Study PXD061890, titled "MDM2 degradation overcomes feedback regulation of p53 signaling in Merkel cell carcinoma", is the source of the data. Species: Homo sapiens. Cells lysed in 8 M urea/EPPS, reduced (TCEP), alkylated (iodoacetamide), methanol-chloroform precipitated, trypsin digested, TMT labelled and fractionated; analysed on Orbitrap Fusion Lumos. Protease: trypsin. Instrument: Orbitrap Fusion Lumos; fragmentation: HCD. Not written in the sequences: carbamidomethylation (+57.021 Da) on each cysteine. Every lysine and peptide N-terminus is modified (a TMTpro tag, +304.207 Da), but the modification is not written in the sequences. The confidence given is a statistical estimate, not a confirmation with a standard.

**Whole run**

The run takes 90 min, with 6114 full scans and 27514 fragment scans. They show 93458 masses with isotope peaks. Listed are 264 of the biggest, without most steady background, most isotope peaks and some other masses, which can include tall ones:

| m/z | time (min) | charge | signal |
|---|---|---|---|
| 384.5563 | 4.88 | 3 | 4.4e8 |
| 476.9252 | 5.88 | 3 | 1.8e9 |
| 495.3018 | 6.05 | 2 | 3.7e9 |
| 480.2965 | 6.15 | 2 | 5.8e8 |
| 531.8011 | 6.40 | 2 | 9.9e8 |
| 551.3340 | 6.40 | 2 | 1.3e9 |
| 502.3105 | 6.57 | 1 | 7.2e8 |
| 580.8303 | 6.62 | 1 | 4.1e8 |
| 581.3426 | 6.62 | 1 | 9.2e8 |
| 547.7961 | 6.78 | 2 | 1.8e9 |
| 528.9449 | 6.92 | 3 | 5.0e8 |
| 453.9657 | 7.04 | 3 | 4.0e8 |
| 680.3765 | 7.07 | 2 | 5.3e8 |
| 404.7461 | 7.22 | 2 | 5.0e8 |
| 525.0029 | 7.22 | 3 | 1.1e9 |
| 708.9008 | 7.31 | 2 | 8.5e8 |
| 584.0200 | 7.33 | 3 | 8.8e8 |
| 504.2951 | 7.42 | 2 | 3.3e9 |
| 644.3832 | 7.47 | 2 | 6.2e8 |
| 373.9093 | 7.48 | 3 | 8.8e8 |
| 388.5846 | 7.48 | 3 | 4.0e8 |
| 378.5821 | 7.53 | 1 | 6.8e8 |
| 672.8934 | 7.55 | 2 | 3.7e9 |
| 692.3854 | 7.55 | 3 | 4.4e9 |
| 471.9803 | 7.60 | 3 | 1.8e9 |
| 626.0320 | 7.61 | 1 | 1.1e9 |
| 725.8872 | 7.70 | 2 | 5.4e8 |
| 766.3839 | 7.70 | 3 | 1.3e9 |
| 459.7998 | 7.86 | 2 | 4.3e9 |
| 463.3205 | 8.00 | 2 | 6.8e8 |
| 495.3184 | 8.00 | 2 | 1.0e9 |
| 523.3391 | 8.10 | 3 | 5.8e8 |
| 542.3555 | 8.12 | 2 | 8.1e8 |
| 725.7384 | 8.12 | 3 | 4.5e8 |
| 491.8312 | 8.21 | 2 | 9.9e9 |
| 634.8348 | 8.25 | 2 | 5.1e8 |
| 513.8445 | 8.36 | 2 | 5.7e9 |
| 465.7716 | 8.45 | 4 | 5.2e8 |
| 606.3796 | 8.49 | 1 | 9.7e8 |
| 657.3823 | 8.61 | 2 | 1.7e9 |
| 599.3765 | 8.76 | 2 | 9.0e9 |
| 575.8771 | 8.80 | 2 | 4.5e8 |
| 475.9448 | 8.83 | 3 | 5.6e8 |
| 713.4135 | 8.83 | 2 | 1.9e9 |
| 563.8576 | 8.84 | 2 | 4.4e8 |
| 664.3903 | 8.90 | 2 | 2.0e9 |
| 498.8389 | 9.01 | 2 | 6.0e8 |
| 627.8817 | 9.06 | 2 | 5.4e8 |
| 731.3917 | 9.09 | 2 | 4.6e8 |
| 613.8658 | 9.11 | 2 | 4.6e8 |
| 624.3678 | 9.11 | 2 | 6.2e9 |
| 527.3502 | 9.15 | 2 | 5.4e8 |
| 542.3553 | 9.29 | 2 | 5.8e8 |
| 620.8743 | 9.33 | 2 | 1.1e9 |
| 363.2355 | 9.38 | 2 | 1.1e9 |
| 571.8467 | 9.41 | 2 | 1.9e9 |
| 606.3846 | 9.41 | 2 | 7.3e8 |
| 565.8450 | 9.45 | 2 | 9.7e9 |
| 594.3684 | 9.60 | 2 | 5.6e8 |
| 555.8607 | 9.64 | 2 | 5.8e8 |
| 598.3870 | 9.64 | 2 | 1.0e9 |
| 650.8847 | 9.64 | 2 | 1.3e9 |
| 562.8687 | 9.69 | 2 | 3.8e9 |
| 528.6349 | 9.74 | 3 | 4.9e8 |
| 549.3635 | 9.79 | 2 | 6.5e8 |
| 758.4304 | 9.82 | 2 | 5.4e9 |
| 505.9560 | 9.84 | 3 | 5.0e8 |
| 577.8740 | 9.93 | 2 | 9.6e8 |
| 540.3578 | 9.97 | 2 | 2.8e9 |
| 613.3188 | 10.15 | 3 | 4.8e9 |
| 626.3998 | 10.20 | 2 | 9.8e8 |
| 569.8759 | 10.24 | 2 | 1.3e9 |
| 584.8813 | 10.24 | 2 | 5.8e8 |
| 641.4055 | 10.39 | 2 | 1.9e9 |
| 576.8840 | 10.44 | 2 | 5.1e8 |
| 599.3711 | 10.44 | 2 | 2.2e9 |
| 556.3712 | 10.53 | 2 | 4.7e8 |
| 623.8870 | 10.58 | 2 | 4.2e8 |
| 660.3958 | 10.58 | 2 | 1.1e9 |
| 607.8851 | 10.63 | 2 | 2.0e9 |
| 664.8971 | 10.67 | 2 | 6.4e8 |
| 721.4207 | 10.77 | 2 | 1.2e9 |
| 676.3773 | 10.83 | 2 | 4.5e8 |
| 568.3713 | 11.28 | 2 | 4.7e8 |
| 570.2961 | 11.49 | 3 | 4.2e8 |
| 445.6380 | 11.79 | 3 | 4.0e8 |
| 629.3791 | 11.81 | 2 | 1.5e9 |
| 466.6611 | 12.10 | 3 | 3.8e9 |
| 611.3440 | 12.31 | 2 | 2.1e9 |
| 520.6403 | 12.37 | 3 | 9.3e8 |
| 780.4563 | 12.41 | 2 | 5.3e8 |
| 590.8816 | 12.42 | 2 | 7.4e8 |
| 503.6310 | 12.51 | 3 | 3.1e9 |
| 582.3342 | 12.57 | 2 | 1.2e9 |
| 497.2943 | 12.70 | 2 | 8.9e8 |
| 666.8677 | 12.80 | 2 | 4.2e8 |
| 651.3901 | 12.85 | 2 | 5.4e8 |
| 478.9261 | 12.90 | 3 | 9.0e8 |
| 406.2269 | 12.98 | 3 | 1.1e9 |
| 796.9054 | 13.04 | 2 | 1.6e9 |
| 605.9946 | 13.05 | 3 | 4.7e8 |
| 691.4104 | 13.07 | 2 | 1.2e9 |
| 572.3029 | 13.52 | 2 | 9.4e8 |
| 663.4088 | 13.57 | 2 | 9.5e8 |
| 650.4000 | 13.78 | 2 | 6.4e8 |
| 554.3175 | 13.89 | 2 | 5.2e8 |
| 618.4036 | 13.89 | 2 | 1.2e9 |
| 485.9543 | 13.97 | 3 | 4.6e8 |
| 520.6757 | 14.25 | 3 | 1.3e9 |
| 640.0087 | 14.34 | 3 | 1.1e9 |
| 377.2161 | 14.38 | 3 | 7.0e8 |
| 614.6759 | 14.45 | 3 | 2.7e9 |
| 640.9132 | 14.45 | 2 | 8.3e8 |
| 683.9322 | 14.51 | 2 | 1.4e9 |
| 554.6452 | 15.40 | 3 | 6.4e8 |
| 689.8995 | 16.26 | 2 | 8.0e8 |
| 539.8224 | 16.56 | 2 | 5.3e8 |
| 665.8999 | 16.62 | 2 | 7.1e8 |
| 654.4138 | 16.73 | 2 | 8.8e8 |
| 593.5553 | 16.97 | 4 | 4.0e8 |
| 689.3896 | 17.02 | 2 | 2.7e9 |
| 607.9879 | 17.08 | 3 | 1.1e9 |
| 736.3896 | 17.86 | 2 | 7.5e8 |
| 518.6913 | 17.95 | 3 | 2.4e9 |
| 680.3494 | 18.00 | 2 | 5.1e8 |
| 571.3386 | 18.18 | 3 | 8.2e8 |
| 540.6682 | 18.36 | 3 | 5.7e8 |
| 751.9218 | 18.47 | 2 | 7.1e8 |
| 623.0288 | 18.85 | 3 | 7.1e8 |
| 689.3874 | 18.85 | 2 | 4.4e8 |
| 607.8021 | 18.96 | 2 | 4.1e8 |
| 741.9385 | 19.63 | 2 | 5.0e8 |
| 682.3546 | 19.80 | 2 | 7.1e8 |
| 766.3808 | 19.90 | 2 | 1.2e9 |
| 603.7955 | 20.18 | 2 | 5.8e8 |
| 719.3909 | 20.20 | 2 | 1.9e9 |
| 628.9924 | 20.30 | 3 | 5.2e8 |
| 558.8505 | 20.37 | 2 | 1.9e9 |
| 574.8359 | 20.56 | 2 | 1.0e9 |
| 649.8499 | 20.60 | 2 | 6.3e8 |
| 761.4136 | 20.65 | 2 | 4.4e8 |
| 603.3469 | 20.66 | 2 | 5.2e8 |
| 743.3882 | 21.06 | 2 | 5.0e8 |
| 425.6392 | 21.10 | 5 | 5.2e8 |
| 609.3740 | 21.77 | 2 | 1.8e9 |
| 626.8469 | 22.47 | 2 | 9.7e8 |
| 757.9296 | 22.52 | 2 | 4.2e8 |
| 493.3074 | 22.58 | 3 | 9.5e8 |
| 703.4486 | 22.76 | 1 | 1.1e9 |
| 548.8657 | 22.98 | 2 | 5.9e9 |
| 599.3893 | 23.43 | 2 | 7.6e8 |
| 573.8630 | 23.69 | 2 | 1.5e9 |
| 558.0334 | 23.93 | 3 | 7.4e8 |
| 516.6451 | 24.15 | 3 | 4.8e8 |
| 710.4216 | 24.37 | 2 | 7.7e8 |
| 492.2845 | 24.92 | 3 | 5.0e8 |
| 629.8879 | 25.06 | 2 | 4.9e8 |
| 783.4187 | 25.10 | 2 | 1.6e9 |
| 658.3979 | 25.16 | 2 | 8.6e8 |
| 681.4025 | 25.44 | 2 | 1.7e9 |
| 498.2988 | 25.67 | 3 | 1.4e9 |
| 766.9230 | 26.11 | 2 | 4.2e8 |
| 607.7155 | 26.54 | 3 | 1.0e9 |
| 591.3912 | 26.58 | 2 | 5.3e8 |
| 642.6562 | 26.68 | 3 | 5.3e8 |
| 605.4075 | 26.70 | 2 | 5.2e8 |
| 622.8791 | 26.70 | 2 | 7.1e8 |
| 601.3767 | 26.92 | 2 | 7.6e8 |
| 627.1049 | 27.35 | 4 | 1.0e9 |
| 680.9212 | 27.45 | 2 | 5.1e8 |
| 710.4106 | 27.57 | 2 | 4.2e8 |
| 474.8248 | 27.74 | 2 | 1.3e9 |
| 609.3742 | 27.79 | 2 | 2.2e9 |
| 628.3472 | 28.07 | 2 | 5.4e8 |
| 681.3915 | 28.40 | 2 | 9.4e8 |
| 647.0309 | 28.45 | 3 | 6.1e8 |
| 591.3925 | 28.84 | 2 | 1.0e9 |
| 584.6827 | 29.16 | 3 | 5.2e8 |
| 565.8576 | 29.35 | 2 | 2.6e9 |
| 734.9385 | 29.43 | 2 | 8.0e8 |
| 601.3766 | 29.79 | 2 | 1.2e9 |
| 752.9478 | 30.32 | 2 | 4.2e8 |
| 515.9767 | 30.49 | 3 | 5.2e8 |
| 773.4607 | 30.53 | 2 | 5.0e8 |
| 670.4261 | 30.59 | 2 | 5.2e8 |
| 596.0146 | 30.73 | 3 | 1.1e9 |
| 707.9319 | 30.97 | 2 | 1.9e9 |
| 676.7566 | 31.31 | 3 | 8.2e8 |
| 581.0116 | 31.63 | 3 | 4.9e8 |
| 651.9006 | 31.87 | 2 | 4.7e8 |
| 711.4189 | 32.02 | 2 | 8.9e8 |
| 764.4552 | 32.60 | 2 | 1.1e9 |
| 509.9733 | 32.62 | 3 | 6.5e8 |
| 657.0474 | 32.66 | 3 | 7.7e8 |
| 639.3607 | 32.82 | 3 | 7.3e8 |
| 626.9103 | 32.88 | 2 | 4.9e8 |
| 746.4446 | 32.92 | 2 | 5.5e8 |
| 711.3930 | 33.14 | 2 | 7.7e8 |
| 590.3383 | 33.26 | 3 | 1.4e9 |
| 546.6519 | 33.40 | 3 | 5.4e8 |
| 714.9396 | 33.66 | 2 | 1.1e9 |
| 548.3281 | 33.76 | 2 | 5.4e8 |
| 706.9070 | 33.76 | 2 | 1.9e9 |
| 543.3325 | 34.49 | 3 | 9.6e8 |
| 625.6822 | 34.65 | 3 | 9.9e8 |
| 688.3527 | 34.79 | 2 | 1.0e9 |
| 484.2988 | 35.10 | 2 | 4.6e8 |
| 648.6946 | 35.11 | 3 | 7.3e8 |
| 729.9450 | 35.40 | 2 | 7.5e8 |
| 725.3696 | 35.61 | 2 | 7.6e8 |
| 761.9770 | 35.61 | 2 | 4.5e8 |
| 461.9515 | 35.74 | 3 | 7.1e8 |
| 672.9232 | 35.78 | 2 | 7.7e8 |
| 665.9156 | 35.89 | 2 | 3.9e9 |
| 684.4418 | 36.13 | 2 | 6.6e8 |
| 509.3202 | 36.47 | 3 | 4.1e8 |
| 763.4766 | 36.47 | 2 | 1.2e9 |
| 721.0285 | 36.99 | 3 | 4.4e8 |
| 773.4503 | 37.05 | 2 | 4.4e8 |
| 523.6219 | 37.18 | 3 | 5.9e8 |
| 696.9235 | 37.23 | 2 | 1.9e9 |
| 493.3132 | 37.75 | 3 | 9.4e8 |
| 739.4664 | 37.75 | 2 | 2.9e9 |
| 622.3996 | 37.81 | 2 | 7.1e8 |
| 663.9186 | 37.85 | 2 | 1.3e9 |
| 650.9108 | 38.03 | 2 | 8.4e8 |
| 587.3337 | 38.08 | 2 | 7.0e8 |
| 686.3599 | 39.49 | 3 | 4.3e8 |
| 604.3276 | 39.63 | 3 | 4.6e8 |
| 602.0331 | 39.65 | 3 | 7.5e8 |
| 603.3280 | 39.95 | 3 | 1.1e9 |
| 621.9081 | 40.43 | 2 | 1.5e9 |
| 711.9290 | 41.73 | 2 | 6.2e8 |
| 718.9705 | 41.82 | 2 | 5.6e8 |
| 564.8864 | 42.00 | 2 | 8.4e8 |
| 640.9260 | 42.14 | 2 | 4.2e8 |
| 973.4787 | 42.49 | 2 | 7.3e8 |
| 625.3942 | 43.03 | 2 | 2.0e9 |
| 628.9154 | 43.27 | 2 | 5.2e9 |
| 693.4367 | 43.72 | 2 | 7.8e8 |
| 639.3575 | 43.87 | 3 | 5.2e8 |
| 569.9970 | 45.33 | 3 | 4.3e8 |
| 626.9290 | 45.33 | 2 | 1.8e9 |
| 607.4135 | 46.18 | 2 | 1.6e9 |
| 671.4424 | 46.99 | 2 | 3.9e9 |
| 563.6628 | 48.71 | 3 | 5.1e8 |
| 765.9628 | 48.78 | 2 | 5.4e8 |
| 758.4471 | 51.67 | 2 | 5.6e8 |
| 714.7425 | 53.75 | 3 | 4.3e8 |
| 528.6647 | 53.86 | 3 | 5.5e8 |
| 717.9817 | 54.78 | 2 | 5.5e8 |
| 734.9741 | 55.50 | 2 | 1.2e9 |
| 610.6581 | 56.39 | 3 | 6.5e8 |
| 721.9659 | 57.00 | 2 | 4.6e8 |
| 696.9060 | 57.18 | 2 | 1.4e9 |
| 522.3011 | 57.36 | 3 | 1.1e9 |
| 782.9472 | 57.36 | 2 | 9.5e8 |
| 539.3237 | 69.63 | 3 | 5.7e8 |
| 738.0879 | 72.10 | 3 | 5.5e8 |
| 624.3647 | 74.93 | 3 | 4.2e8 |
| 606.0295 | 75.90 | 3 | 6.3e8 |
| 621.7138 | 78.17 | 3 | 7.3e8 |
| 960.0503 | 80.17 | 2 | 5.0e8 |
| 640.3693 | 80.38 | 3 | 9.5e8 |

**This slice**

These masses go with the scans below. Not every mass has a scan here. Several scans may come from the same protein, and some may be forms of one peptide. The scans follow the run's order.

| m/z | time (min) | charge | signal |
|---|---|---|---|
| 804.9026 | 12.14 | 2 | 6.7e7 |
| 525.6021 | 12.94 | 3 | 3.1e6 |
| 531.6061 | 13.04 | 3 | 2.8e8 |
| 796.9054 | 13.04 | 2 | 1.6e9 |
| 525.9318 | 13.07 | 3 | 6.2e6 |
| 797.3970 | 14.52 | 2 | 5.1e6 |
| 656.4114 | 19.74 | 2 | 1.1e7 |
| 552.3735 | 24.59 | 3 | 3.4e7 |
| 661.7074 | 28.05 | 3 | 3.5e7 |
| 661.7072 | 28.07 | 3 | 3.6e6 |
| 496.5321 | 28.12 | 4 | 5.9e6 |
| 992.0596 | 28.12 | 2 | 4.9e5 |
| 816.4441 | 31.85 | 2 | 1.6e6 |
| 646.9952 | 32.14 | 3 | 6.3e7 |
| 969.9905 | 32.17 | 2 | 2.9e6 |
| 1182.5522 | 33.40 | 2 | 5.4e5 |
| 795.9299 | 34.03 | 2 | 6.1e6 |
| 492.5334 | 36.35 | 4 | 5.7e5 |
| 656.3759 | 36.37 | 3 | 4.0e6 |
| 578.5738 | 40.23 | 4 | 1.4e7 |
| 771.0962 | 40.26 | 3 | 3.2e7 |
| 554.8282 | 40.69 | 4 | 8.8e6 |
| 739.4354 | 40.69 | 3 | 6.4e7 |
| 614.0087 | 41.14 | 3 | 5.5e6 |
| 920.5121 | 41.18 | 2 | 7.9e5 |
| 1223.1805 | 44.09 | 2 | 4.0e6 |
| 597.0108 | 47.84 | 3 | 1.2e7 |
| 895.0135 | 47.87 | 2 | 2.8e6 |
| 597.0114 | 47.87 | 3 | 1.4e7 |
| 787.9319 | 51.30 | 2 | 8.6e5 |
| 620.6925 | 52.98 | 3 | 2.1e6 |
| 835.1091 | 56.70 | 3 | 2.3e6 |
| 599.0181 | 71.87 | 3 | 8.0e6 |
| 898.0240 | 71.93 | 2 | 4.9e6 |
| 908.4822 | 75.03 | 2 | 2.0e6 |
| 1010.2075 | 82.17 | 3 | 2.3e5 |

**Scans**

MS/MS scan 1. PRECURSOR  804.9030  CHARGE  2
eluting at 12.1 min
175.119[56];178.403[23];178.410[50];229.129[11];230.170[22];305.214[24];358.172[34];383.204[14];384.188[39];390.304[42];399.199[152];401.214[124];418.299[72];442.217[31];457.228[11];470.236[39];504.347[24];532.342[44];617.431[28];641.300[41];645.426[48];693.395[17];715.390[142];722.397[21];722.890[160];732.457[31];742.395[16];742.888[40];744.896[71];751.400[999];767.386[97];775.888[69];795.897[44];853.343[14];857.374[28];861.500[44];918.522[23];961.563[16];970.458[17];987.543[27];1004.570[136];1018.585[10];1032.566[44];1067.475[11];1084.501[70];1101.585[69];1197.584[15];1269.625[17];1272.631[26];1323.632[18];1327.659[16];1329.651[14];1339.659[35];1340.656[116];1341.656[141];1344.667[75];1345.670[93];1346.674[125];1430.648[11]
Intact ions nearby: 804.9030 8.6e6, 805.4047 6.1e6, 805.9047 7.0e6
Suggested sequence: INISEGNCP[Oxidation]ER
Certainty: 0.35
Competing matches: none
Fragment ions: y1 at 175.12; whole tag at 305.21; a1 at 390.30; y3-H2O at 399.20; b1 at 418.30; a2 at 504.35; b2 at 532.34; a3 at 617.43; b3 at 645.43; b4 at 732.46; precursor-H2O++ at 795.90; b5 at 861.50; b6 at 918.52; a7 at 1004.57; b7 at 1032.57

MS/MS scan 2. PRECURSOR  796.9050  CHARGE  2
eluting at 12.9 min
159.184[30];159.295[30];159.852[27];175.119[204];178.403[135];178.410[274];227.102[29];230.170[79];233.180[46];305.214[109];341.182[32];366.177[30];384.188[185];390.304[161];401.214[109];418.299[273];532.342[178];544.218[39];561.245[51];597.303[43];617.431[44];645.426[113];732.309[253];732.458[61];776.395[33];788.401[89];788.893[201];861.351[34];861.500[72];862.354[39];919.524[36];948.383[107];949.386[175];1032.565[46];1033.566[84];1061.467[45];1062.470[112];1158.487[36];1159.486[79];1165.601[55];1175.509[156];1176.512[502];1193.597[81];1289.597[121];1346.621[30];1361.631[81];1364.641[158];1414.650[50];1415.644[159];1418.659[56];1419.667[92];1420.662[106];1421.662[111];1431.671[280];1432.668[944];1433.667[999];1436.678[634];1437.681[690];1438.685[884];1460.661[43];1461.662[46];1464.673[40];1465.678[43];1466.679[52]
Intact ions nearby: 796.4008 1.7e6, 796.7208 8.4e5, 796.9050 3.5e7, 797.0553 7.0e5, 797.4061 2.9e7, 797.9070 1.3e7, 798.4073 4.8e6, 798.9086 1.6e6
Suggested sequence: INISEGNCPER
Certainty: 0.99
Competing matches: none
Fragment ions: y1 at 175.12; whole tag at 305.21; y3-NH3 at 384.19; a1 at 390.30; y3 at 401.21; b1 at 418.30; b2 at 532.34; y4-NH3 at 544.22; y4 at 561.25; a3 at 617.43; b3 at 645.43; y6 at 732.31; b4 at 732.46; y7 at 861.35; b5 at 861.50; y8 at 948.38; b7 at 1032.57; y9 at 1061.47; y10-NH3 at 1158.49; y10 at 1175.51

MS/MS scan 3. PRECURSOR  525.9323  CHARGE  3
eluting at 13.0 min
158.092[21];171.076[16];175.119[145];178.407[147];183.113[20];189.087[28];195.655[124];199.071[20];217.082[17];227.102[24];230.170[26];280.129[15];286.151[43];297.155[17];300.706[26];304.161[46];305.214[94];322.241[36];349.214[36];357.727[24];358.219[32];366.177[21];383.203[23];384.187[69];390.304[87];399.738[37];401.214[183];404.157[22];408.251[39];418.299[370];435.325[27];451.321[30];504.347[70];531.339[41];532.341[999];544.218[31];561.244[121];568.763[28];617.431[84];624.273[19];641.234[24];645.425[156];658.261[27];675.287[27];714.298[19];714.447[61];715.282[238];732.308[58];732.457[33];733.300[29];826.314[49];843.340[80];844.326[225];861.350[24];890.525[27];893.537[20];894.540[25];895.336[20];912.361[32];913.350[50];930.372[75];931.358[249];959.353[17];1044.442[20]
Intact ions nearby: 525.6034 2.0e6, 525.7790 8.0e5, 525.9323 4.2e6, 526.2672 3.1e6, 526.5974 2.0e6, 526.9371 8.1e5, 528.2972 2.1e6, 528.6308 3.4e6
Suggested sequence: not identified

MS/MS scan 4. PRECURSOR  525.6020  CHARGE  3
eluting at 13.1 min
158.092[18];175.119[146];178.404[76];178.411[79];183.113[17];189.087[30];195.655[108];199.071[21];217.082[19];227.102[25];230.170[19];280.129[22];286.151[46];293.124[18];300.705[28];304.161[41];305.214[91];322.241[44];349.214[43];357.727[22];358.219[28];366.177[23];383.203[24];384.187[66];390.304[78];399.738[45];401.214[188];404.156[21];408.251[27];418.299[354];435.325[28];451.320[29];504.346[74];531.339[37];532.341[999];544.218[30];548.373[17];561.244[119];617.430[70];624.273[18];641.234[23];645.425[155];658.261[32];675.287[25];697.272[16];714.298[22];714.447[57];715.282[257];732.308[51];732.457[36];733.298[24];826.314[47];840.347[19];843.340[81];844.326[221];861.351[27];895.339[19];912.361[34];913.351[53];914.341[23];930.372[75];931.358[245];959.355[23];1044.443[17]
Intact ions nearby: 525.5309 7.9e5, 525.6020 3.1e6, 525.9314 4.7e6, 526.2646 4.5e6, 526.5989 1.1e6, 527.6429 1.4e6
Against scan 2, the neutral mass is about 18.01 Da lighter. Shared peaks include that scan's b1, b2, b3, y1, y3, y4, y6 and y7. Moved by the same mass: scan 2's b4 to 714.45, y8 to 930.37.
Suggested sequence: INIS[Dehydrated]EGNCPER
Certainty: 0.75
Competing matches: INISE[Dehydrated]GNCPER 0.15
Positional isomers that this scan does not fully resolve.
Fragment ions for the first candidate: y1-NH3 at 158.09; y1 at 175.12; internal IS[Dehydrated] at 183.11; internal S[Dehydrated]E at 199.07; internal PE at 227.10; y2-H2O at 286.15; y2 at 304.16; whole tag at 305.21; y3-H2O at 383.20; y3-NH3 at 384.19; a1 at 390.30; y3 at 401.21; b1 at 418.30; a2 at 504.35; b2 at 532.34; y4-NH3 at 544.22; y4 at 561.24; a3 at 617.43; b3 at 645.43; y5-NH3 at 658.26; y5 at 675.29; y6-H2O at 714.30; b4 at 714.45; y6-NH3 at 715.28; y6 at 732.31; y7-H2O at 843.34; y7-NH3 at 844.33; y7 at 861.35; y8-H2O at 912.36; y8-NH3 at 913.35; y8 at 930.37

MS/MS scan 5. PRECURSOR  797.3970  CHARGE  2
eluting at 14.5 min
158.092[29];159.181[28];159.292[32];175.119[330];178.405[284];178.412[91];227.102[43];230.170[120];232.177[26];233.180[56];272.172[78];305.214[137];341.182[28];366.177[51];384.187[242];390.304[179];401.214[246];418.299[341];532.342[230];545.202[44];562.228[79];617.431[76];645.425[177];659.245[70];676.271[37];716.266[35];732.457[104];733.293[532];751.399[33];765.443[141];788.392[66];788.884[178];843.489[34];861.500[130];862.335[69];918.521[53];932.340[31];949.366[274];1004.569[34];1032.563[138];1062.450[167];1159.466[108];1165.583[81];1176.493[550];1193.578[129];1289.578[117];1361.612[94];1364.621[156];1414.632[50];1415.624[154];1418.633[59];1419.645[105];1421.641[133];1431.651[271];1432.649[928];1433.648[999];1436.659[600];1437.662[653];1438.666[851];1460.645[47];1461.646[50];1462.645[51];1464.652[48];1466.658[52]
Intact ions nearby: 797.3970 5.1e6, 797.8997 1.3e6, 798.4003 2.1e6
Suggested sequence: unidentified

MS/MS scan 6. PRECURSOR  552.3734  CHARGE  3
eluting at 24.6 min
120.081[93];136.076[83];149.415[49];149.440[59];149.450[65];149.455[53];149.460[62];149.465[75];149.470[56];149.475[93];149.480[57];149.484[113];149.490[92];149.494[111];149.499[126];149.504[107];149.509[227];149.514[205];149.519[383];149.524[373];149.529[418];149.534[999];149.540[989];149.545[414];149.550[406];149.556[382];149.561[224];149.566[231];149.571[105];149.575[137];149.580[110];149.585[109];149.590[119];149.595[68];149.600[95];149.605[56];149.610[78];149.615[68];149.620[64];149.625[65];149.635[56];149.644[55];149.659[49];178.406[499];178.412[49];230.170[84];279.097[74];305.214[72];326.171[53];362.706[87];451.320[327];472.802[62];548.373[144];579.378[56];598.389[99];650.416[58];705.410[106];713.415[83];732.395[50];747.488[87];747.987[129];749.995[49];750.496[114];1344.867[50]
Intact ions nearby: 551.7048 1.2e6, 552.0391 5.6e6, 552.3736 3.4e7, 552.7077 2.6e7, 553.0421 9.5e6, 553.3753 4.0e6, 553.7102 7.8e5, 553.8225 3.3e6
Suggested sequence: KLAVSPK
Certainty: 0.80
Competing matches: none
Fragment ions: whole tag at 305.21; y1 at 451.32; y2 at 548.37

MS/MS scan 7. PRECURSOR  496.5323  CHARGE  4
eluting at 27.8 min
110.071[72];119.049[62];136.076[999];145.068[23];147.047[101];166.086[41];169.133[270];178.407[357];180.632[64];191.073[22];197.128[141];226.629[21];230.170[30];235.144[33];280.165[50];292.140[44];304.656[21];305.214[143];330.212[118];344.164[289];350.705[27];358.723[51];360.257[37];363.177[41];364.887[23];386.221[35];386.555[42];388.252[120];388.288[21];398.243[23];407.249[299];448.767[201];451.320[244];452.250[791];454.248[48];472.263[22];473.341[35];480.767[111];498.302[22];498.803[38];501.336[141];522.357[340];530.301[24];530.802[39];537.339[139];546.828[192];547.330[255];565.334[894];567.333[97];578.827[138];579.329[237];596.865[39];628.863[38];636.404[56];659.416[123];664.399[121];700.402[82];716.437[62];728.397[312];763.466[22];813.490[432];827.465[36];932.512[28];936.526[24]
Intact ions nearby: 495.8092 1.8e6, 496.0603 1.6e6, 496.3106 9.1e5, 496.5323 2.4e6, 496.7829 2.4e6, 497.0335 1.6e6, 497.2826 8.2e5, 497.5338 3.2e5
Suggested sequence: M[Oxidation]LYVPVM[Oxidation]PGHAK
Certainty: 0.99
Competing matches: none
Fragment ions: immonium H at 110.07; immonium Y at 136.08; internal VP-CO at 169.13; internal VP at 197.13; internal PGH at 292.14; whole tag at 305.21; y3++ at 330.21; internal PVM[Oxidation] at 344.16; y4++ at 358.72; internal PGHA at 363.18; y8+++ at 386.22; y8+++ iso1 at 386.56; y5++ at 407.25; y6-CH4SO++ at 448.77; y1 at 451.32; b1 at 452.25; y6++ at 480.77; y7-CH4SO++ at 498.30; b2-CH4SO at 501.34; y2 at 522.36; y7++ at 530.30; a2 at 537.34; y8-CH4SO++ at 546.83; y8-CH4SO++ iso1 at 547.33; b2 at 565.33; y8++ at 578.83; y3 at 659.42; b3-CH4SO at 664.40; a3 at 700.40; y4 at 716.44; b3 at 728.40; b4-CH4SO at 763.47; y5 at 813.49; b4 at 827.47

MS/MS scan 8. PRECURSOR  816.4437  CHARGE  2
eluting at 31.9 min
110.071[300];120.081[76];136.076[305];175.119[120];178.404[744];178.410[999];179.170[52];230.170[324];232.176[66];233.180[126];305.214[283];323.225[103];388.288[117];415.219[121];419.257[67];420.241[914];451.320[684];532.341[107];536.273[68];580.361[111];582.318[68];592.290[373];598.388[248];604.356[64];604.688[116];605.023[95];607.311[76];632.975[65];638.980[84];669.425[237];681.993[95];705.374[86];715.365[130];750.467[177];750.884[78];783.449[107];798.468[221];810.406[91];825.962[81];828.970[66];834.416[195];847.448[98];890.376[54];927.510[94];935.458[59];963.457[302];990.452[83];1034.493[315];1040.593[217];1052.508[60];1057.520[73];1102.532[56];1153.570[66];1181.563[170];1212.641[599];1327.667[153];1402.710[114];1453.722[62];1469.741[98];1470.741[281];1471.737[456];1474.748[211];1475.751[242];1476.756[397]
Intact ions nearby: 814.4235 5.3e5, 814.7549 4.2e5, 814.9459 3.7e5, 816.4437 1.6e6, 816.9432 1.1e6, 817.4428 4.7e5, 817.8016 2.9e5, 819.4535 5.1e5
Suggested sequence: N[Deamidated]GDLEEAFK
Certainty: 0.99
Competing matches: none
Fragment ions: immonium F at 120.08; whole tag at 305.21; b1 at 420.24; y1 at 451.32; b3 at 592.29; y2 at 598.39; y3 at 669.43; b4 at 705.37; y4 at 798.47; b5 at 834.42; y5 at 927.51; a6 at 935.46; b6 at 963.46; b7 at 1034.49; y6 at 1040.59; a8 at 1153.57; b8 at 1181.56; y8 at 1212.64

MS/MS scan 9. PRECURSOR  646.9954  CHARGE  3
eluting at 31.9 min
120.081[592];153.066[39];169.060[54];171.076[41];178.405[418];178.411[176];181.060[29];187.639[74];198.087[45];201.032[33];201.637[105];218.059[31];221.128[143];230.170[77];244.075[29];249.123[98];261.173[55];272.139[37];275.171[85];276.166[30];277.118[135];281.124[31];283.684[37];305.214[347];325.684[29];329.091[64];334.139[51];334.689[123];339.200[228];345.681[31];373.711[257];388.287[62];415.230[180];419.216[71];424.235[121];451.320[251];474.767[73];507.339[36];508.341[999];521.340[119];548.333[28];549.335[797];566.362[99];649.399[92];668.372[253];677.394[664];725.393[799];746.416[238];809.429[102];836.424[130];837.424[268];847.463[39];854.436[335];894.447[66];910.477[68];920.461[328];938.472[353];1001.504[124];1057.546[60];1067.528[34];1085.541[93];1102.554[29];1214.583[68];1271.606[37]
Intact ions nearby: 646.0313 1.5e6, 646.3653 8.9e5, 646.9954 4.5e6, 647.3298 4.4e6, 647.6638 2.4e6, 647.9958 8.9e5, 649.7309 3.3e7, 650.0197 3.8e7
Suggested sequence: PFQCTFEGCGK
Certainty: 0.99
Competing matches: none
Fragment ions: immonium F at 120.08; internal GC at 218.06; internal TF-CO at 221.13; internal TF at 249.12; internal FE at 277.12; whole tag at 305.21; internal FEG at 334.14; y3++ at 334.69; y1 at 451.32; y2 at 508.34; a2 at 521.34; b2 at 549.34; a3 at 649.40; y3 at 668.37; b3 at 677.39; y4 at 725.39; a4 at 809.43; y5-H2O at 836.42; b4 at 837.42; y5 at 854.44; a5 at 910.48; b5-H2O at 920.46; b5 at 938.47; y6 at 1001.50; a6 at 1057.55; b6-H2O at 1067.53; b6 at 1085.54; y7 at 1102.55; b7 at 1214.58; b8 at 1271.61

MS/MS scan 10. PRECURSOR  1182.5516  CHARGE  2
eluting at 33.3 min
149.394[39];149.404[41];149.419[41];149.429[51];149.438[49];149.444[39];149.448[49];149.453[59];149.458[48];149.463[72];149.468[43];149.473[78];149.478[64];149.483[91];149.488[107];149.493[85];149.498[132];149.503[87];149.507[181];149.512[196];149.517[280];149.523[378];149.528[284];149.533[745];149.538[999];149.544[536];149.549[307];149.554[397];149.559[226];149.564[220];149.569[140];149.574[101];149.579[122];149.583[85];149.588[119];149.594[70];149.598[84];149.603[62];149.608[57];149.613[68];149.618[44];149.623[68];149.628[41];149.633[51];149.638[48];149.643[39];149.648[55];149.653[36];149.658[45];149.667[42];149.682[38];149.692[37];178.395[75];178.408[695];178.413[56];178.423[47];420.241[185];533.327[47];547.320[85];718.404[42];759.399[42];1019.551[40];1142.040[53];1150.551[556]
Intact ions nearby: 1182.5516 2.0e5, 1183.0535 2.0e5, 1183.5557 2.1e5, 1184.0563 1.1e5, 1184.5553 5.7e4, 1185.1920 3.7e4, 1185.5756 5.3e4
Suggested sequence: DIGQCCNEFIM[Oxidation]EGTLTR
Certainty: 0.90
Competing matches: none
Fragment ions: b1 at 420.24; b2 at 533.33; y5 at 547.32; b4 at 718.40; y7-CH4SO at 759.40; y9-CH4SO at 1019.55; precursor-CH4SO++ at 1150.55

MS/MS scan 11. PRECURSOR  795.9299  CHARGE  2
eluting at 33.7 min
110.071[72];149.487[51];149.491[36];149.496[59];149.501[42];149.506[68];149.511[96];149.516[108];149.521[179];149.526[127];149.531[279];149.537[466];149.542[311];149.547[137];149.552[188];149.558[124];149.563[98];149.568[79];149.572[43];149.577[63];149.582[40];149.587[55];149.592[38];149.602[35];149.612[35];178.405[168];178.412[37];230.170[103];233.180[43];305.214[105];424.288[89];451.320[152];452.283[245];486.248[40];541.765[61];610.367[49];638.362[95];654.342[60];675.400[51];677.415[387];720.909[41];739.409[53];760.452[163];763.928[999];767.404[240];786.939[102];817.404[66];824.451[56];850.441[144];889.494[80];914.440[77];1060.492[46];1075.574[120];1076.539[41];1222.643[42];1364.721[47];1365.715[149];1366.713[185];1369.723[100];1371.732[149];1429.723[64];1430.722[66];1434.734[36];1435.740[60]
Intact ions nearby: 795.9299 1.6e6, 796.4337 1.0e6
Suggested sequence: FWEM[Oxidation]PEK
Certainty: 0.99
Competing matches: none
Fragment ions: whole tag at 305.21; a1 at 424.29; y1 at 451.32; b1 at 452.28; a2 at 610.37; b2 at 638.36; y3 at 677.42; a3 at 739.41; y4-CH4SO at 760.45; precursor-CH4SO++ at 763.93; b3 at 767.40; y4 at 824.45; b4-CH4SO at 850.44; y5-CH4SO at 889.49; b4 at 914.44; y6-CH4SO at 1075.57; b6-CH4SO at 1076.54

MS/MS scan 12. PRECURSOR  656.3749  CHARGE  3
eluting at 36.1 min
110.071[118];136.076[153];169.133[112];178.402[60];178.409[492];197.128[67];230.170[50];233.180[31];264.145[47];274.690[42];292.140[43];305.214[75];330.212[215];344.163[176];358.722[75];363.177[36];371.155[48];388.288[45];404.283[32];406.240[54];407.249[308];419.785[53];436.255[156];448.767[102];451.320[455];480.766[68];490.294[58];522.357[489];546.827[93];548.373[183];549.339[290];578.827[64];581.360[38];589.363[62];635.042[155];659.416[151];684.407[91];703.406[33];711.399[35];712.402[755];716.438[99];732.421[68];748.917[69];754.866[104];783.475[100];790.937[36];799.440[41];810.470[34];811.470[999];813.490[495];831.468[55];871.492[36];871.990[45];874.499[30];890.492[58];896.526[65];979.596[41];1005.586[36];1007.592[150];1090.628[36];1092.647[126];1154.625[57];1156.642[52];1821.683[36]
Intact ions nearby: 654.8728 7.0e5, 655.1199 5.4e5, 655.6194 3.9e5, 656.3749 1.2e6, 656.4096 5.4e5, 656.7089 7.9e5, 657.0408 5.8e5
Relative to scan 7, the neutral mass is about 16.00 Da lighter. The peaks in common include that scan's y3, y3++, y4, y4++, y5, y5++, y6++ and y8++. Shifted by that mass: that scan's b1 to 436.26, b2 to 549.34, b3 to 712.40, b4 to 811.47.
Suggested sequence: MLYVPVM[Oxidation]PGHAK
Certainty: 0.99
Competing matches: none
Fragment ions: immonium H at 110.07; immonium Y at 136.08; internal VP-CO at 169.13; internal VP at 197.13; internal PGH at 292.14; whole tag at 305.21; y3++ at 330.21; internal PVM[Oxidation] at 344.16; y4++ at 358.72; internal PGHA at 363.18; y5++ at 407.25; b1 at 436.26; y6-CH4SO++ at 448.77; y1 at 451.32; y6++ at 480.77; y2 at 522.36; y8-CH4SO++ at 546.83; b2 at 549.34; y8++ at 578.83; precursor-CH4SO+++ at 635.04; y3 at 659.42; a3 at 684.41; b3 at 712.40; y4 at 716.44; a4 at 783.48; b4 at 811.47; y5 at 813.49; y6-CH4SO at 896.53; a6 at 979.60; b6 at 1007.59; b7-CH4SO at 1090.63; y8-CH4SO at 1092.65; b7 at 1154.63; y8 at 1156.64

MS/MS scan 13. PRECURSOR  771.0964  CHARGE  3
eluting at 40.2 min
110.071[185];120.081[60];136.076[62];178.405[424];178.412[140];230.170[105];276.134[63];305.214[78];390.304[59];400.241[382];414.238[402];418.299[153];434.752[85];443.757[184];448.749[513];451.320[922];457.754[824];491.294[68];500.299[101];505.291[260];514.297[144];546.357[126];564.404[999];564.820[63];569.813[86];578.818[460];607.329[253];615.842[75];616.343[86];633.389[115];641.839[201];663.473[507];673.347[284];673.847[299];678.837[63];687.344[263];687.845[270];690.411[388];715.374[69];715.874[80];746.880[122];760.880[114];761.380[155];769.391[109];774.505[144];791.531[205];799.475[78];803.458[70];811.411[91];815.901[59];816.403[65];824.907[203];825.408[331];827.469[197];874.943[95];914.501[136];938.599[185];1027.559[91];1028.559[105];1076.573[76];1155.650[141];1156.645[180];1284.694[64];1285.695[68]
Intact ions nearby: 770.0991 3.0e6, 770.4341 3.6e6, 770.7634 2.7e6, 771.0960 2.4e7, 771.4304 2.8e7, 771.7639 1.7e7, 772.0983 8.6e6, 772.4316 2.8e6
Suggested sequence: IQSGHSLEGCFQVIK
Certainty: 0.99
Competing matches: none
Fragment ions: immonium H at 110.07; immonium F at 120.08; internal FQ at 276.13; whole tag at 305.21; a1 at 390.30; b5++ at 414.24; b1 at 418.30; b6-H2O++ at 448.75; y1 at 451.32; b6++ at 457.75; b7-H2O++ at 505.29; b7++ at 514.30; b2 at 546.36; y2 at 564.40; b8-H2O++ at 569.81; b8++ at 578.82; b9++ at 607.33; b3 at 633.39; y3 at 663.47; b10-NH3++ at 678.84; b10++ at 687.34; b10++ iso1 at 687.85; b4 at 690.41; b11++ at 760.88; b11++ iso1 at 761.38; y4-NH3 at 774.51; y4 at 791.53; a5 at 799.48; b12-H2O++ at 815.90; b12-H2O++ iso1 at 816.40; b12++ at 824.91; b12++ iso1 at 825.41; b5 at 827.47; b6 at 914.50; y5 at 938.60; y7 at 1155.65; y7 iso1 at 1156.65; y8 at 1284.69; y8 iso1 at 1285.70

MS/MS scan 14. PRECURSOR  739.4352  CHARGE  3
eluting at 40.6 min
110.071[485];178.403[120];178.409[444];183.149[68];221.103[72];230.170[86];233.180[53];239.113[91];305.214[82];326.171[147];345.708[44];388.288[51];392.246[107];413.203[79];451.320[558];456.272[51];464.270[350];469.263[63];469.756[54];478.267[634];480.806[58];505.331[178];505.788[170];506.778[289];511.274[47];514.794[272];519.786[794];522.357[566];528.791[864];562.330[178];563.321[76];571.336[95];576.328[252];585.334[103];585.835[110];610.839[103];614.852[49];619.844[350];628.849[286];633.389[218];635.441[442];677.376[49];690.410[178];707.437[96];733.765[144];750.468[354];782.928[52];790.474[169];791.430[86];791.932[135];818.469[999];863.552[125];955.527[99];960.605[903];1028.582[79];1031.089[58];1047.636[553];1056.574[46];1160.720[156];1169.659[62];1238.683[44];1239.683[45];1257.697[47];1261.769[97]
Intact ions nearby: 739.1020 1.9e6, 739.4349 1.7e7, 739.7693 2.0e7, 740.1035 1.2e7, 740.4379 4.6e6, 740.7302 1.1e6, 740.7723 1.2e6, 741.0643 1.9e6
Suggested sequence: SIQGQHTISPLDLAK
Certainty: 0.99
Competing matches: none
Fragment ions: immonium H at 110.07; internal HT-H2O at 221.10; internal HT at 239.11; whole tag at 305.21; internal PLD at 326.17; b1 at 392.25; internal SPLD at 413.20; y1 at 451.32; b6-H2O++ at 469.26; b6-NH3++ at 469.76; b6++ at 478.27; y6++ at 480.81; b2 at 505.33; b7-H2O++ at 519.79; y2 at 522.36; b7++ at 528.79; b8-H2O++ at 576.33; b8++ at 585.33; b8++ iso1 at 585.84; b9-H2O++ at 619.84; b9++ at 628.85; b3 at 633.39; y3 at 635.44; b10++ at 677.38; b4 at 690.41; precursor-NH3+++ at 733.77; y4 at 750.47; a5 at 790.47; b12++ at 791.43; b12++ iso1 at 791.93; b5 at 818.47; y5 at 863.55; b6 at 955.53; y6 at 960.61; a7 at 1028.58; y7 at 1047.64; b7 at 1056.57; y8 at 1160.72; b8 at 1169.66; b9-H2O at 1238.68; b9-H2O iso1 at 1239.68; y9 at 1261.77

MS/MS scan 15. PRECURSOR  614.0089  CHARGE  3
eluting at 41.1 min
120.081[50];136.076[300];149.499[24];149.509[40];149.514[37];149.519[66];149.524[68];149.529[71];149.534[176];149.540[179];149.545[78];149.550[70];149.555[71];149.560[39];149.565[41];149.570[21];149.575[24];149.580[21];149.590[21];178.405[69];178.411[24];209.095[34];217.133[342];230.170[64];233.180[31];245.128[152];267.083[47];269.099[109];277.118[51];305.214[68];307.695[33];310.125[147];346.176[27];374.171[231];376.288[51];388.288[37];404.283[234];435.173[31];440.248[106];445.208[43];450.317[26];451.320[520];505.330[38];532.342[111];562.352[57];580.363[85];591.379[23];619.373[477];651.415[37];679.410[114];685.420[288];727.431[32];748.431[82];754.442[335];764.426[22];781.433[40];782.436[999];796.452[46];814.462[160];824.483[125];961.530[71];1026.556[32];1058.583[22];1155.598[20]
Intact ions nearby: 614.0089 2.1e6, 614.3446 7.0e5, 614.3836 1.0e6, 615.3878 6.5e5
Suggested sequence: VTGGYPFEAYK
Certainty: 0.99
Competing matches: none
Fragment ions: immonium F at 120.08; immonium Y at 136.08; internal PF-CO at 217.13; internal PF at 245.13; internal FE at 277.12; whole tag at 305.21; y2++ at 307.70; internal PFE at 374.17; a1 at 376.29; b1 at 404.28; internal PFEA at 445.21; y1 at 451.32; b2 at 505.33; b3 at 562.35; a4 at 591.38; b4 at 619.37; y3 at 685.42; a5 at 754.44; b5-H2O at 764.43; b5 at 782.44; y4-H2O at 796.45; y4 at 814.46; y5 at 961.53; b7 at 1026.56; y6 at 1058.58; b8 at 1155.60

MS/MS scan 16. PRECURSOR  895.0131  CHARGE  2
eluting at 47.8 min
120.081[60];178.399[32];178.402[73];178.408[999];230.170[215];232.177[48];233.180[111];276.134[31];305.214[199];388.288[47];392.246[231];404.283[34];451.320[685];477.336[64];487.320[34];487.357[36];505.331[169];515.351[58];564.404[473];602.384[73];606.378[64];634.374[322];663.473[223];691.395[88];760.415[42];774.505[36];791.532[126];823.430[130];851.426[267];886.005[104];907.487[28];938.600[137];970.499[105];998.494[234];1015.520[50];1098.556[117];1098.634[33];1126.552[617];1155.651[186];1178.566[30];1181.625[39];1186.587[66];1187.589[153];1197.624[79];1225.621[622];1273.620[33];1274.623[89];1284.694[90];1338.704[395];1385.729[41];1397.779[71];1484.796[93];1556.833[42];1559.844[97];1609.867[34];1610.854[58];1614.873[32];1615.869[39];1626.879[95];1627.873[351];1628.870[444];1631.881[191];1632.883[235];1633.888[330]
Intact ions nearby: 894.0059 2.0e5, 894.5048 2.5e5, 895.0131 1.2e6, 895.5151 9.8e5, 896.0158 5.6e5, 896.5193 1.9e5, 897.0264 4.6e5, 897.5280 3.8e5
Against scan 13, this peptide measures about 522.26 Da lighter. The peaks in common include that scan's y1, y2, y3, y4, y5, y7 and y8. Shifted by that mass: scan 13's b6 to 392.25 (b1 here).
Suggested sequence: SLEGCFQVIK
Certainty: 0.99
Competing matches: none
Fragment ions: immonium F at 120.08; internal FQ at 276.13; whole tag at 305.21; b1 at 392.25; y1 at 451.32; a2 at 477.34; b2-H2O at 487.32; b2 at 505.33; y2 at 564.40; a3 at 606.38; b3 at 634.37; y3 at 663.47; b4 at 691.40; y4-NH3 at 774.51; y4 at 791.53; a5 at 823.43; b5 at 851.43; precursor-H2O++ at 886.01; y5 at 938.60; a6 at 970.50; b6 at 998.49; a7 at 1098.56; y6 at 1098.63; b7 at 1126.55; y7 at 1155.65; a8 at 1197.62; b8 at 1225.62; y8 at 1284.69; b9 at 1338.70; y9 at 1397.78

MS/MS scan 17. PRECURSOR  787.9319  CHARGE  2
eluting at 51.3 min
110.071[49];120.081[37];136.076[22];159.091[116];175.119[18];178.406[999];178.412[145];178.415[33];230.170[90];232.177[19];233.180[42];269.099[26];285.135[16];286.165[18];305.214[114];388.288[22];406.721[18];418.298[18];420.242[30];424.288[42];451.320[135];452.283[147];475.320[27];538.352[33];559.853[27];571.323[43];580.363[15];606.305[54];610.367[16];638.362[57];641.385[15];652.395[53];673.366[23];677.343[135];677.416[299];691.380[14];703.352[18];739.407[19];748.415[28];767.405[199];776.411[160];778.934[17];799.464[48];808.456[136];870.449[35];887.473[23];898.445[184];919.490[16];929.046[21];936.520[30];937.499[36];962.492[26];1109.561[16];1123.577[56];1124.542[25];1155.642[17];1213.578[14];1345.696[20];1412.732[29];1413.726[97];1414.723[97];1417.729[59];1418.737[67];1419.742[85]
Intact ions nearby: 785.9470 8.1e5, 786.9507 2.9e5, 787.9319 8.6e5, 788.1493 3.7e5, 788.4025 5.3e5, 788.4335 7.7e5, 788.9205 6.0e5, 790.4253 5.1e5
Relative to scan 11, this peptide measures about 16.00 Da lighter. The peaks in common include scan 11's b1, b2, b3, y1 and y3. Moved by the same mass: that scan's b4 to 898.45, y4 to 808.46.
Suggested sequence: FWEMPEK
Certainty: 0.99
Competing matches: none
Fragment ions: immonium F at 120.08; immonium W at 159.09; whole tag at 305.21; a1 at 424.29; y1 at 451.32; b1 at 452.28; y2 at 580.36; a2 at 610.37; b2 at 638.36; y3 at 677.42; a3 at 739.41; b3 at 767.41; y4 at 808.46; a4 at 870.45; b4 at 898.45; y5-H2O at 919.49; y5 at 937.50; y6 at 1123.58; b6 at 1124.54

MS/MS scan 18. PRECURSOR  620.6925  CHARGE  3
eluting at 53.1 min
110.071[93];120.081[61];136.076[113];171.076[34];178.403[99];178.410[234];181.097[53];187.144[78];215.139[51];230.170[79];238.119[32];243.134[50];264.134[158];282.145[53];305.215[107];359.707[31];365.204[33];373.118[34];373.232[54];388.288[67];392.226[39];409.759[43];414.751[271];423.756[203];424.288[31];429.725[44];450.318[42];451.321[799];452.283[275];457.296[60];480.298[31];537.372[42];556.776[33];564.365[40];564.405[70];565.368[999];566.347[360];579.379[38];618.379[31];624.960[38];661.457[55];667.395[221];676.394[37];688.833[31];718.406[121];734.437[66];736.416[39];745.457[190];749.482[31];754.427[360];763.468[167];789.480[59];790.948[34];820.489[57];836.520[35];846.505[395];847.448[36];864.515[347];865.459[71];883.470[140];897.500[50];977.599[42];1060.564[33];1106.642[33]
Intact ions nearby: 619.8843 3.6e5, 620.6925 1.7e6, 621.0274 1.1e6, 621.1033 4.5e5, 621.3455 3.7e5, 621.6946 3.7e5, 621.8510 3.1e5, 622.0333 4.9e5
Suggested sequence: FLPTTLESTDK
Certainty: 0.99
Competing matches: none
Fragment ions: immonium F at 120.08; internal TL-CO at 187.14; internal TL at 215.14; internal LE at 243.13; whole tag at 305.22; a1 at 424.29; y1 at 451.32; b1 at 452.28; a2 at 537.37; b2 at 565.37; y2 at 566.35; y3 at 667.40; y4-H2O at 736.42; b4-H2O at 745.46; y4 at 754.43; b4 at 763.47; a5 at 836.52; b5-H2O at 846.51; b5 at 864.52; y5-H2O at 865.46; y5 at 883.47; b6 at 977.60; b7 at 1106.64

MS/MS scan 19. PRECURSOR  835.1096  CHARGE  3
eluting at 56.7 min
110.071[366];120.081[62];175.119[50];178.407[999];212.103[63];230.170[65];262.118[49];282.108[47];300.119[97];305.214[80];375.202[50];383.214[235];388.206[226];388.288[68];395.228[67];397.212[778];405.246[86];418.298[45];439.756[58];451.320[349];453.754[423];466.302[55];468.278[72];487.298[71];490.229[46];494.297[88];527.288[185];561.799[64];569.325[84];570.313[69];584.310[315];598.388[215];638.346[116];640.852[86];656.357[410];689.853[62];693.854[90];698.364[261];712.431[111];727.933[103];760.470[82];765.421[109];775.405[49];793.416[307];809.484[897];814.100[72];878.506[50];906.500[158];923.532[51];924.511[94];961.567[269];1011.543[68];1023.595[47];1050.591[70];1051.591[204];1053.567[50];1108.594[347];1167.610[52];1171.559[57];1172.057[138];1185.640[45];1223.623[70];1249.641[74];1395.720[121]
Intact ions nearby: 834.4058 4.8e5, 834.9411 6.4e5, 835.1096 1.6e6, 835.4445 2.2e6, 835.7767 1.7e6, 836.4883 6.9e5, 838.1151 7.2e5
Suggested sequence: YTSHLFNLDPSDPNFK
Certainty: 0.99
Competing matches: none
Fragment ions: immonium H at 110.07; immonium F at 120.08; internal PN at 212.10; internal FN at 262.12; internal DPS-H2O at 282.11; internal DPS at 300.12; whole tag at 305.21; internal LFN at 375.20; b4-H2O++ at 388.21; b4++ at 397.21; y4++ at 405.25; y1 at 451.32; b5++ at 453.75; b1 at 468.28; internal FNLD at 490.23; b6++ at 527.29; b2 at 569.33; b7++ at 584.31; y2 at 598.39; b3-H2O at 638.35; b8++ at 640.85; b3 at 656.36; b9-NH3++ at 689.85; b9++ at 698.36; y3 at 712.43; a4 at 765.42; b4-H2O at 775.41; b4 at 793.42; y4 at 809.48; a5 at 878.51; b5 at 906.50; y5 at 924.51; y6 at 1011.54; b6 at 1053.57; y7 at 1108.59; b7 at 1167.61; y8 at 1223.62; b9 at 1395.72

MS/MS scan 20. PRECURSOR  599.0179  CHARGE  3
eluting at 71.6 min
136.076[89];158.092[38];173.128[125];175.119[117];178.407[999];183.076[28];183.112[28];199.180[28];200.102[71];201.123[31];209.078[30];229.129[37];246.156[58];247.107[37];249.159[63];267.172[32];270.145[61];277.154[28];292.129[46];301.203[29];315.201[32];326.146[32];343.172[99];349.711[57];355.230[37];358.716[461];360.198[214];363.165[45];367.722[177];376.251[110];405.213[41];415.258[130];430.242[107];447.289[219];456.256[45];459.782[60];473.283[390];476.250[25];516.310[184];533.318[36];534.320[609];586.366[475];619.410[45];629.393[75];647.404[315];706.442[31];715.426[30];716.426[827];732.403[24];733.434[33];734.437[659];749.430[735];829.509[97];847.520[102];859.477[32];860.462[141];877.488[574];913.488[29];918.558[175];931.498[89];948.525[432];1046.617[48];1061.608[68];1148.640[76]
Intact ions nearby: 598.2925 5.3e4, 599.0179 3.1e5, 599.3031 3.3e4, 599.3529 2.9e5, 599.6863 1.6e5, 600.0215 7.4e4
Suggested sequence: AASISLAQYLINAR
Certainty: 0.99
Competing matches: none
Fragment ions: immonium Y at 136.08; y1-NH3 at 158.09; internal SI-CO at 173.13; y1 at 175.12; internal SI-H2O at 183.11; internal AQ at 200.10; internal SI at 201.12; y2-NH3 at 229.13; y2 at 246.16; internal YL-CO at 249.16; internal YL at 277.15; internal QY at 292.13; y3-NH3 at 343.17; y3 at 360.20; internal AQY at 363.17; b1 at 376.25; internal QYL at 405.21; b2 at 447.29; y4-NH3 at 456.26; y4 at 473.28; internal LAQY at 476.25; b3-H2O at 516.31; b3 at 534.32; y5 at 586.37; a4 at 619.41; b4-H2O at 629.39; b4 at 647.40; a5 at 706.44; b5-H2O at 716.43; y6-NH3 at 732.40; b5 at 734.44; y6 at 749.43; b6-H2O at 829.51; b6 at 847.52; y7-NH3 at 860.46; y7 at 877.49; b7 at 918.56; y8-NH3 at 931.50; y8 at 948.53; b8 at 1046.62; y9 at 1061.61; y10 at 1148.64

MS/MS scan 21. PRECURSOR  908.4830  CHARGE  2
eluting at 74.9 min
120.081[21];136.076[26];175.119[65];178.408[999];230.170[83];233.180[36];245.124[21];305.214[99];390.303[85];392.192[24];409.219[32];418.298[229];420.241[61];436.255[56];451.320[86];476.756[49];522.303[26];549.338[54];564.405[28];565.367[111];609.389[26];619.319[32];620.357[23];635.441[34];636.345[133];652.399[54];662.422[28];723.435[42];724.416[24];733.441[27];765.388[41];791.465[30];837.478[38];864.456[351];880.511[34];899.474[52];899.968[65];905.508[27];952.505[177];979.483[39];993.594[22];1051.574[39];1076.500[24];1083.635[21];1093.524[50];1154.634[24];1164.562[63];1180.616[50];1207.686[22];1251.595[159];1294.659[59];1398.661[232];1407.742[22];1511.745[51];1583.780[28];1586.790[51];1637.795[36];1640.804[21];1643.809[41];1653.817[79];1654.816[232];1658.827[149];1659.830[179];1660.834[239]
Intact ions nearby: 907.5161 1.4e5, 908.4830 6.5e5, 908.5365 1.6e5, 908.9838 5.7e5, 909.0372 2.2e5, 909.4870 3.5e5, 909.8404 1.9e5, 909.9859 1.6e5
Suggested sequence: LFSANDVENIFSR
Certainty: 0.99
Competing matches: none
Fragment ions: immonium F at 120.08; y1 at 175.12; y2-NH3 at 245.12; whole tag at 305.21; a1 at 390.30; y3-NH3 at 392.19; y3 at 409.22; b1 at 418.30; y4 at 522.30; b2 at 565.37; y5-NH3 at 619.32; y5 at 636.35; b3 at 652.40; b4 at 723.44; y6 at 765.39; b5 at 837.48; y7 at 864.46; precursor-H2O++ at 899.47; precursor-NH3++ at 899.97; b6 at 952.51; y8 at 979.48; b7 at 1051.57; y9-NH3 at 1076.50; y9 at 1093.52; y10 at 1164.56; b8 at 1180.62; y11 at 1251.60; b9 at 1294.66; y12 at 1398.66; b10 at 1407.74

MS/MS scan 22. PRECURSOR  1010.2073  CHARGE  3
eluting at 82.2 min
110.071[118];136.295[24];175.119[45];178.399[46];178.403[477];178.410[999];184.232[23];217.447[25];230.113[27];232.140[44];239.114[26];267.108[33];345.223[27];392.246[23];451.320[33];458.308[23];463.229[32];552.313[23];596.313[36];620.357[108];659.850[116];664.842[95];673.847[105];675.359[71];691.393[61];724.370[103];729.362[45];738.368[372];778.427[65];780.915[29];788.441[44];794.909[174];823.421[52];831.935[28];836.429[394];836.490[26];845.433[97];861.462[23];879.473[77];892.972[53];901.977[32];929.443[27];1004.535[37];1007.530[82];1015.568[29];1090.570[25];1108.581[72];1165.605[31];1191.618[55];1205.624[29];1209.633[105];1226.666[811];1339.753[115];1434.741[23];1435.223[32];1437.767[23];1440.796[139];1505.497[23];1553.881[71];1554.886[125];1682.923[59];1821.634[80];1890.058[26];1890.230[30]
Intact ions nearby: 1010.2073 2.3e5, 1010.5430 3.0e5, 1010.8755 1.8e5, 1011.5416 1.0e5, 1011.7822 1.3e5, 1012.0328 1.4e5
Suggested sequence: SLDASTQTTHELTIPNNLIGCIIGR
Certainty: 0.99
Competing matches: none
Fragment ions: immonium H at 110.07; y1 at 175.12; internal TQ at 230.11; y2 at 232.14; internal TH at 239.11; internal HE at 267.11; y3 at 345.22; b1 at 392.25; y4 at 458.31; internal PNNLI at 552.31; b3 at 620.36; b10-H2O++ at 664.84; b10++ at 673.85; y6 at 675.36; b4 at 691.39; b11-H2O++ at 729.36; b11++ at 738.37; b5 at 778.43; y7 at 788.44; b12++ at 794.91; b13-H2O++ at 836.43; b13++ at 845.43; b6-H2O at 861.46; b6 at 879.47; b14-H2O++ at 892.97; b14++ at 901.98; precursor-NH3+++ at 1004.54; b7 at 1007.53; y9 at 1015.57; b8-H2O at 1090.57; b8 at 1108.58; b9-H2O at 1191.62; b9 at 1209.63; y11 at 1226.67; y12 at 1339.75; y13 at 1440.80; y14 at 1553.88; y14 iso1 at 1554.89; y15 at 1682.92

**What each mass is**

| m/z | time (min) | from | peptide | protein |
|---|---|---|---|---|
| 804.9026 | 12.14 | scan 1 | INISEGNCP[Oxidation]ER (only a guess) | PCBP1 (or a close relative), if the peptide is right |
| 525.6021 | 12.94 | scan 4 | INIS[Dehydrated]EGNCPER (site uncertain) | PCBP1 (or a close relative) |
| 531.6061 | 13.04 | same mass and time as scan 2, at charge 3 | INISEGNCPER | PCBP1 (or a close relative) |
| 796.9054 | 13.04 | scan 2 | INISEGNCPER | PCBP1 (or a close relative) |
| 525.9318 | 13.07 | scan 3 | unknown | - |
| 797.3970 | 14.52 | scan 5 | unknown | - |
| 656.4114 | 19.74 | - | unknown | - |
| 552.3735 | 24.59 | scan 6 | KLAVSPK (uncertain) | B4GALNT3 (or a close relative), if the peptide is right |
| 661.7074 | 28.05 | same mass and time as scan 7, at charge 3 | M[Oxidation]LYVPVM[Oxidation]PGHAK | UBA6 |
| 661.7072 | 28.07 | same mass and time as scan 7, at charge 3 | M[Oxidation]LYVPVM[Oxidation]PGHAK | UBA6 |
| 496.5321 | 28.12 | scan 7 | M[Oxidation]LYVPVM[Oxidation]PGHAK | UBA6 |
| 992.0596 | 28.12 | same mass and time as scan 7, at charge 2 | M[Oxidation]LYVPVM[Oxidation]PGHAK | UBA6 |
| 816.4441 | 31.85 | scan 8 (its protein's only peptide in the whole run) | N[Deamidated]GDLEEAFK | ERCC6L (rests on one peptide) |
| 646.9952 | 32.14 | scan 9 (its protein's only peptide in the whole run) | PFQCTFEGCGK | YY1 (or a close relative) (rests on one peptide) |
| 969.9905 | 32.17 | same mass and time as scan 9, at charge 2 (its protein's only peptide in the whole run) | PFQCTFEGCGK | YY1 (or a close relative) (rests on one peptide) |
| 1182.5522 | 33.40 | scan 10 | DIGQCCNEFIM[Oxidation]EGTLTR | SOS1 |
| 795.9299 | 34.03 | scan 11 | FWEM[Oxidation]PEK | ESF1 |
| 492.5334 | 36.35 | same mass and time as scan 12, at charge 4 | MLYVPVM[Oxidation]PGHAK | UBA6 |
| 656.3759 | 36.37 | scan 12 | MLYVPVM[Oxidation]PGHAK | UBA6 |
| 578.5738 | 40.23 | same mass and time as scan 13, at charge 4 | IQSGHSLEGCFQVIK | UBA6 |
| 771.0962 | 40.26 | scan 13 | IQSGHSLEGCFQVIK | UBA6 |
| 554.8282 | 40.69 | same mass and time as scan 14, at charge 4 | SIQGQHTISPLDLAK | PCBP1 |
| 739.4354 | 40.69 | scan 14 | SIQGQHTISPLDLAK | PCBP1 |
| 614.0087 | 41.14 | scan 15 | VTGGYPFEAYK | UBA6 |
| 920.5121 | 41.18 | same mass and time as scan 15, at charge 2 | VTGGYPFEAYK | UBA6 |
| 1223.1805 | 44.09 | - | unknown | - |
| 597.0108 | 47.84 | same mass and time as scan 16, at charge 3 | SLEGCFQVIK | UBA6 |
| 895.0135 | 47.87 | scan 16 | SLEGCFQVIK | UBA6 |
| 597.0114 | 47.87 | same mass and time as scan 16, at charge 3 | SLEGCFQVIK | UBA6 |
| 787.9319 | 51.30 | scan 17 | FWEMPEK | ESF1 |
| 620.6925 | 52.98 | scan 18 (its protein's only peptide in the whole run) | FLPTTLESTDK | ZMYM3 (rests on one peptide) |
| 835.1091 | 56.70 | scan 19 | YTSHLFNLDPSDPNFK | ESF1 |
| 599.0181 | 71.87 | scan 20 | AASISLAQYLINAR | PCBP1 |
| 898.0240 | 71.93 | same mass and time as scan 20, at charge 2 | AASISLAQYLINAR | PCBP1 |
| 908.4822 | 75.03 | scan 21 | LFSANDVENIFSR | SOS1 |
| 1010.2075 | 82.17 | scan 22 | SLDASTQTTHELTIPNNLIGCIIGR | PCBP1 |

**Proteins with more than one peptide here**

- Scans 2, 4, 14, 20 and 22: 4 peptides of Poly(rC)-binding protein 1 (PCBP1, Q15365). These scans cover residues 47-57, 223-237, 273-297 and 333-346 of its 356 residues. 1 of the peptides could also come from a close relative. Scan 1 may belong here too.
- Scans 7, 12, 13, 15 and 16: 4 peptides of Ubiquitin-like modifier-activating enzyme 6 (UBA6, A0AVT1). These scans cover residues 673-687, 912-922 and 992-1003 of its 1052 residues.
- Scans 10 and 21: 2 peptides of Son of sevenless homolog 1 (SOS1, Q07889). These scans cover residues 236-248 and 436-452 of its 1333 residues.
- Scans 11, 17 and 19: 2 peptides of ESF1 homolog (ESF1, Q9H501). These scans cover residues 22-28 and 766-781 of its 851 residues.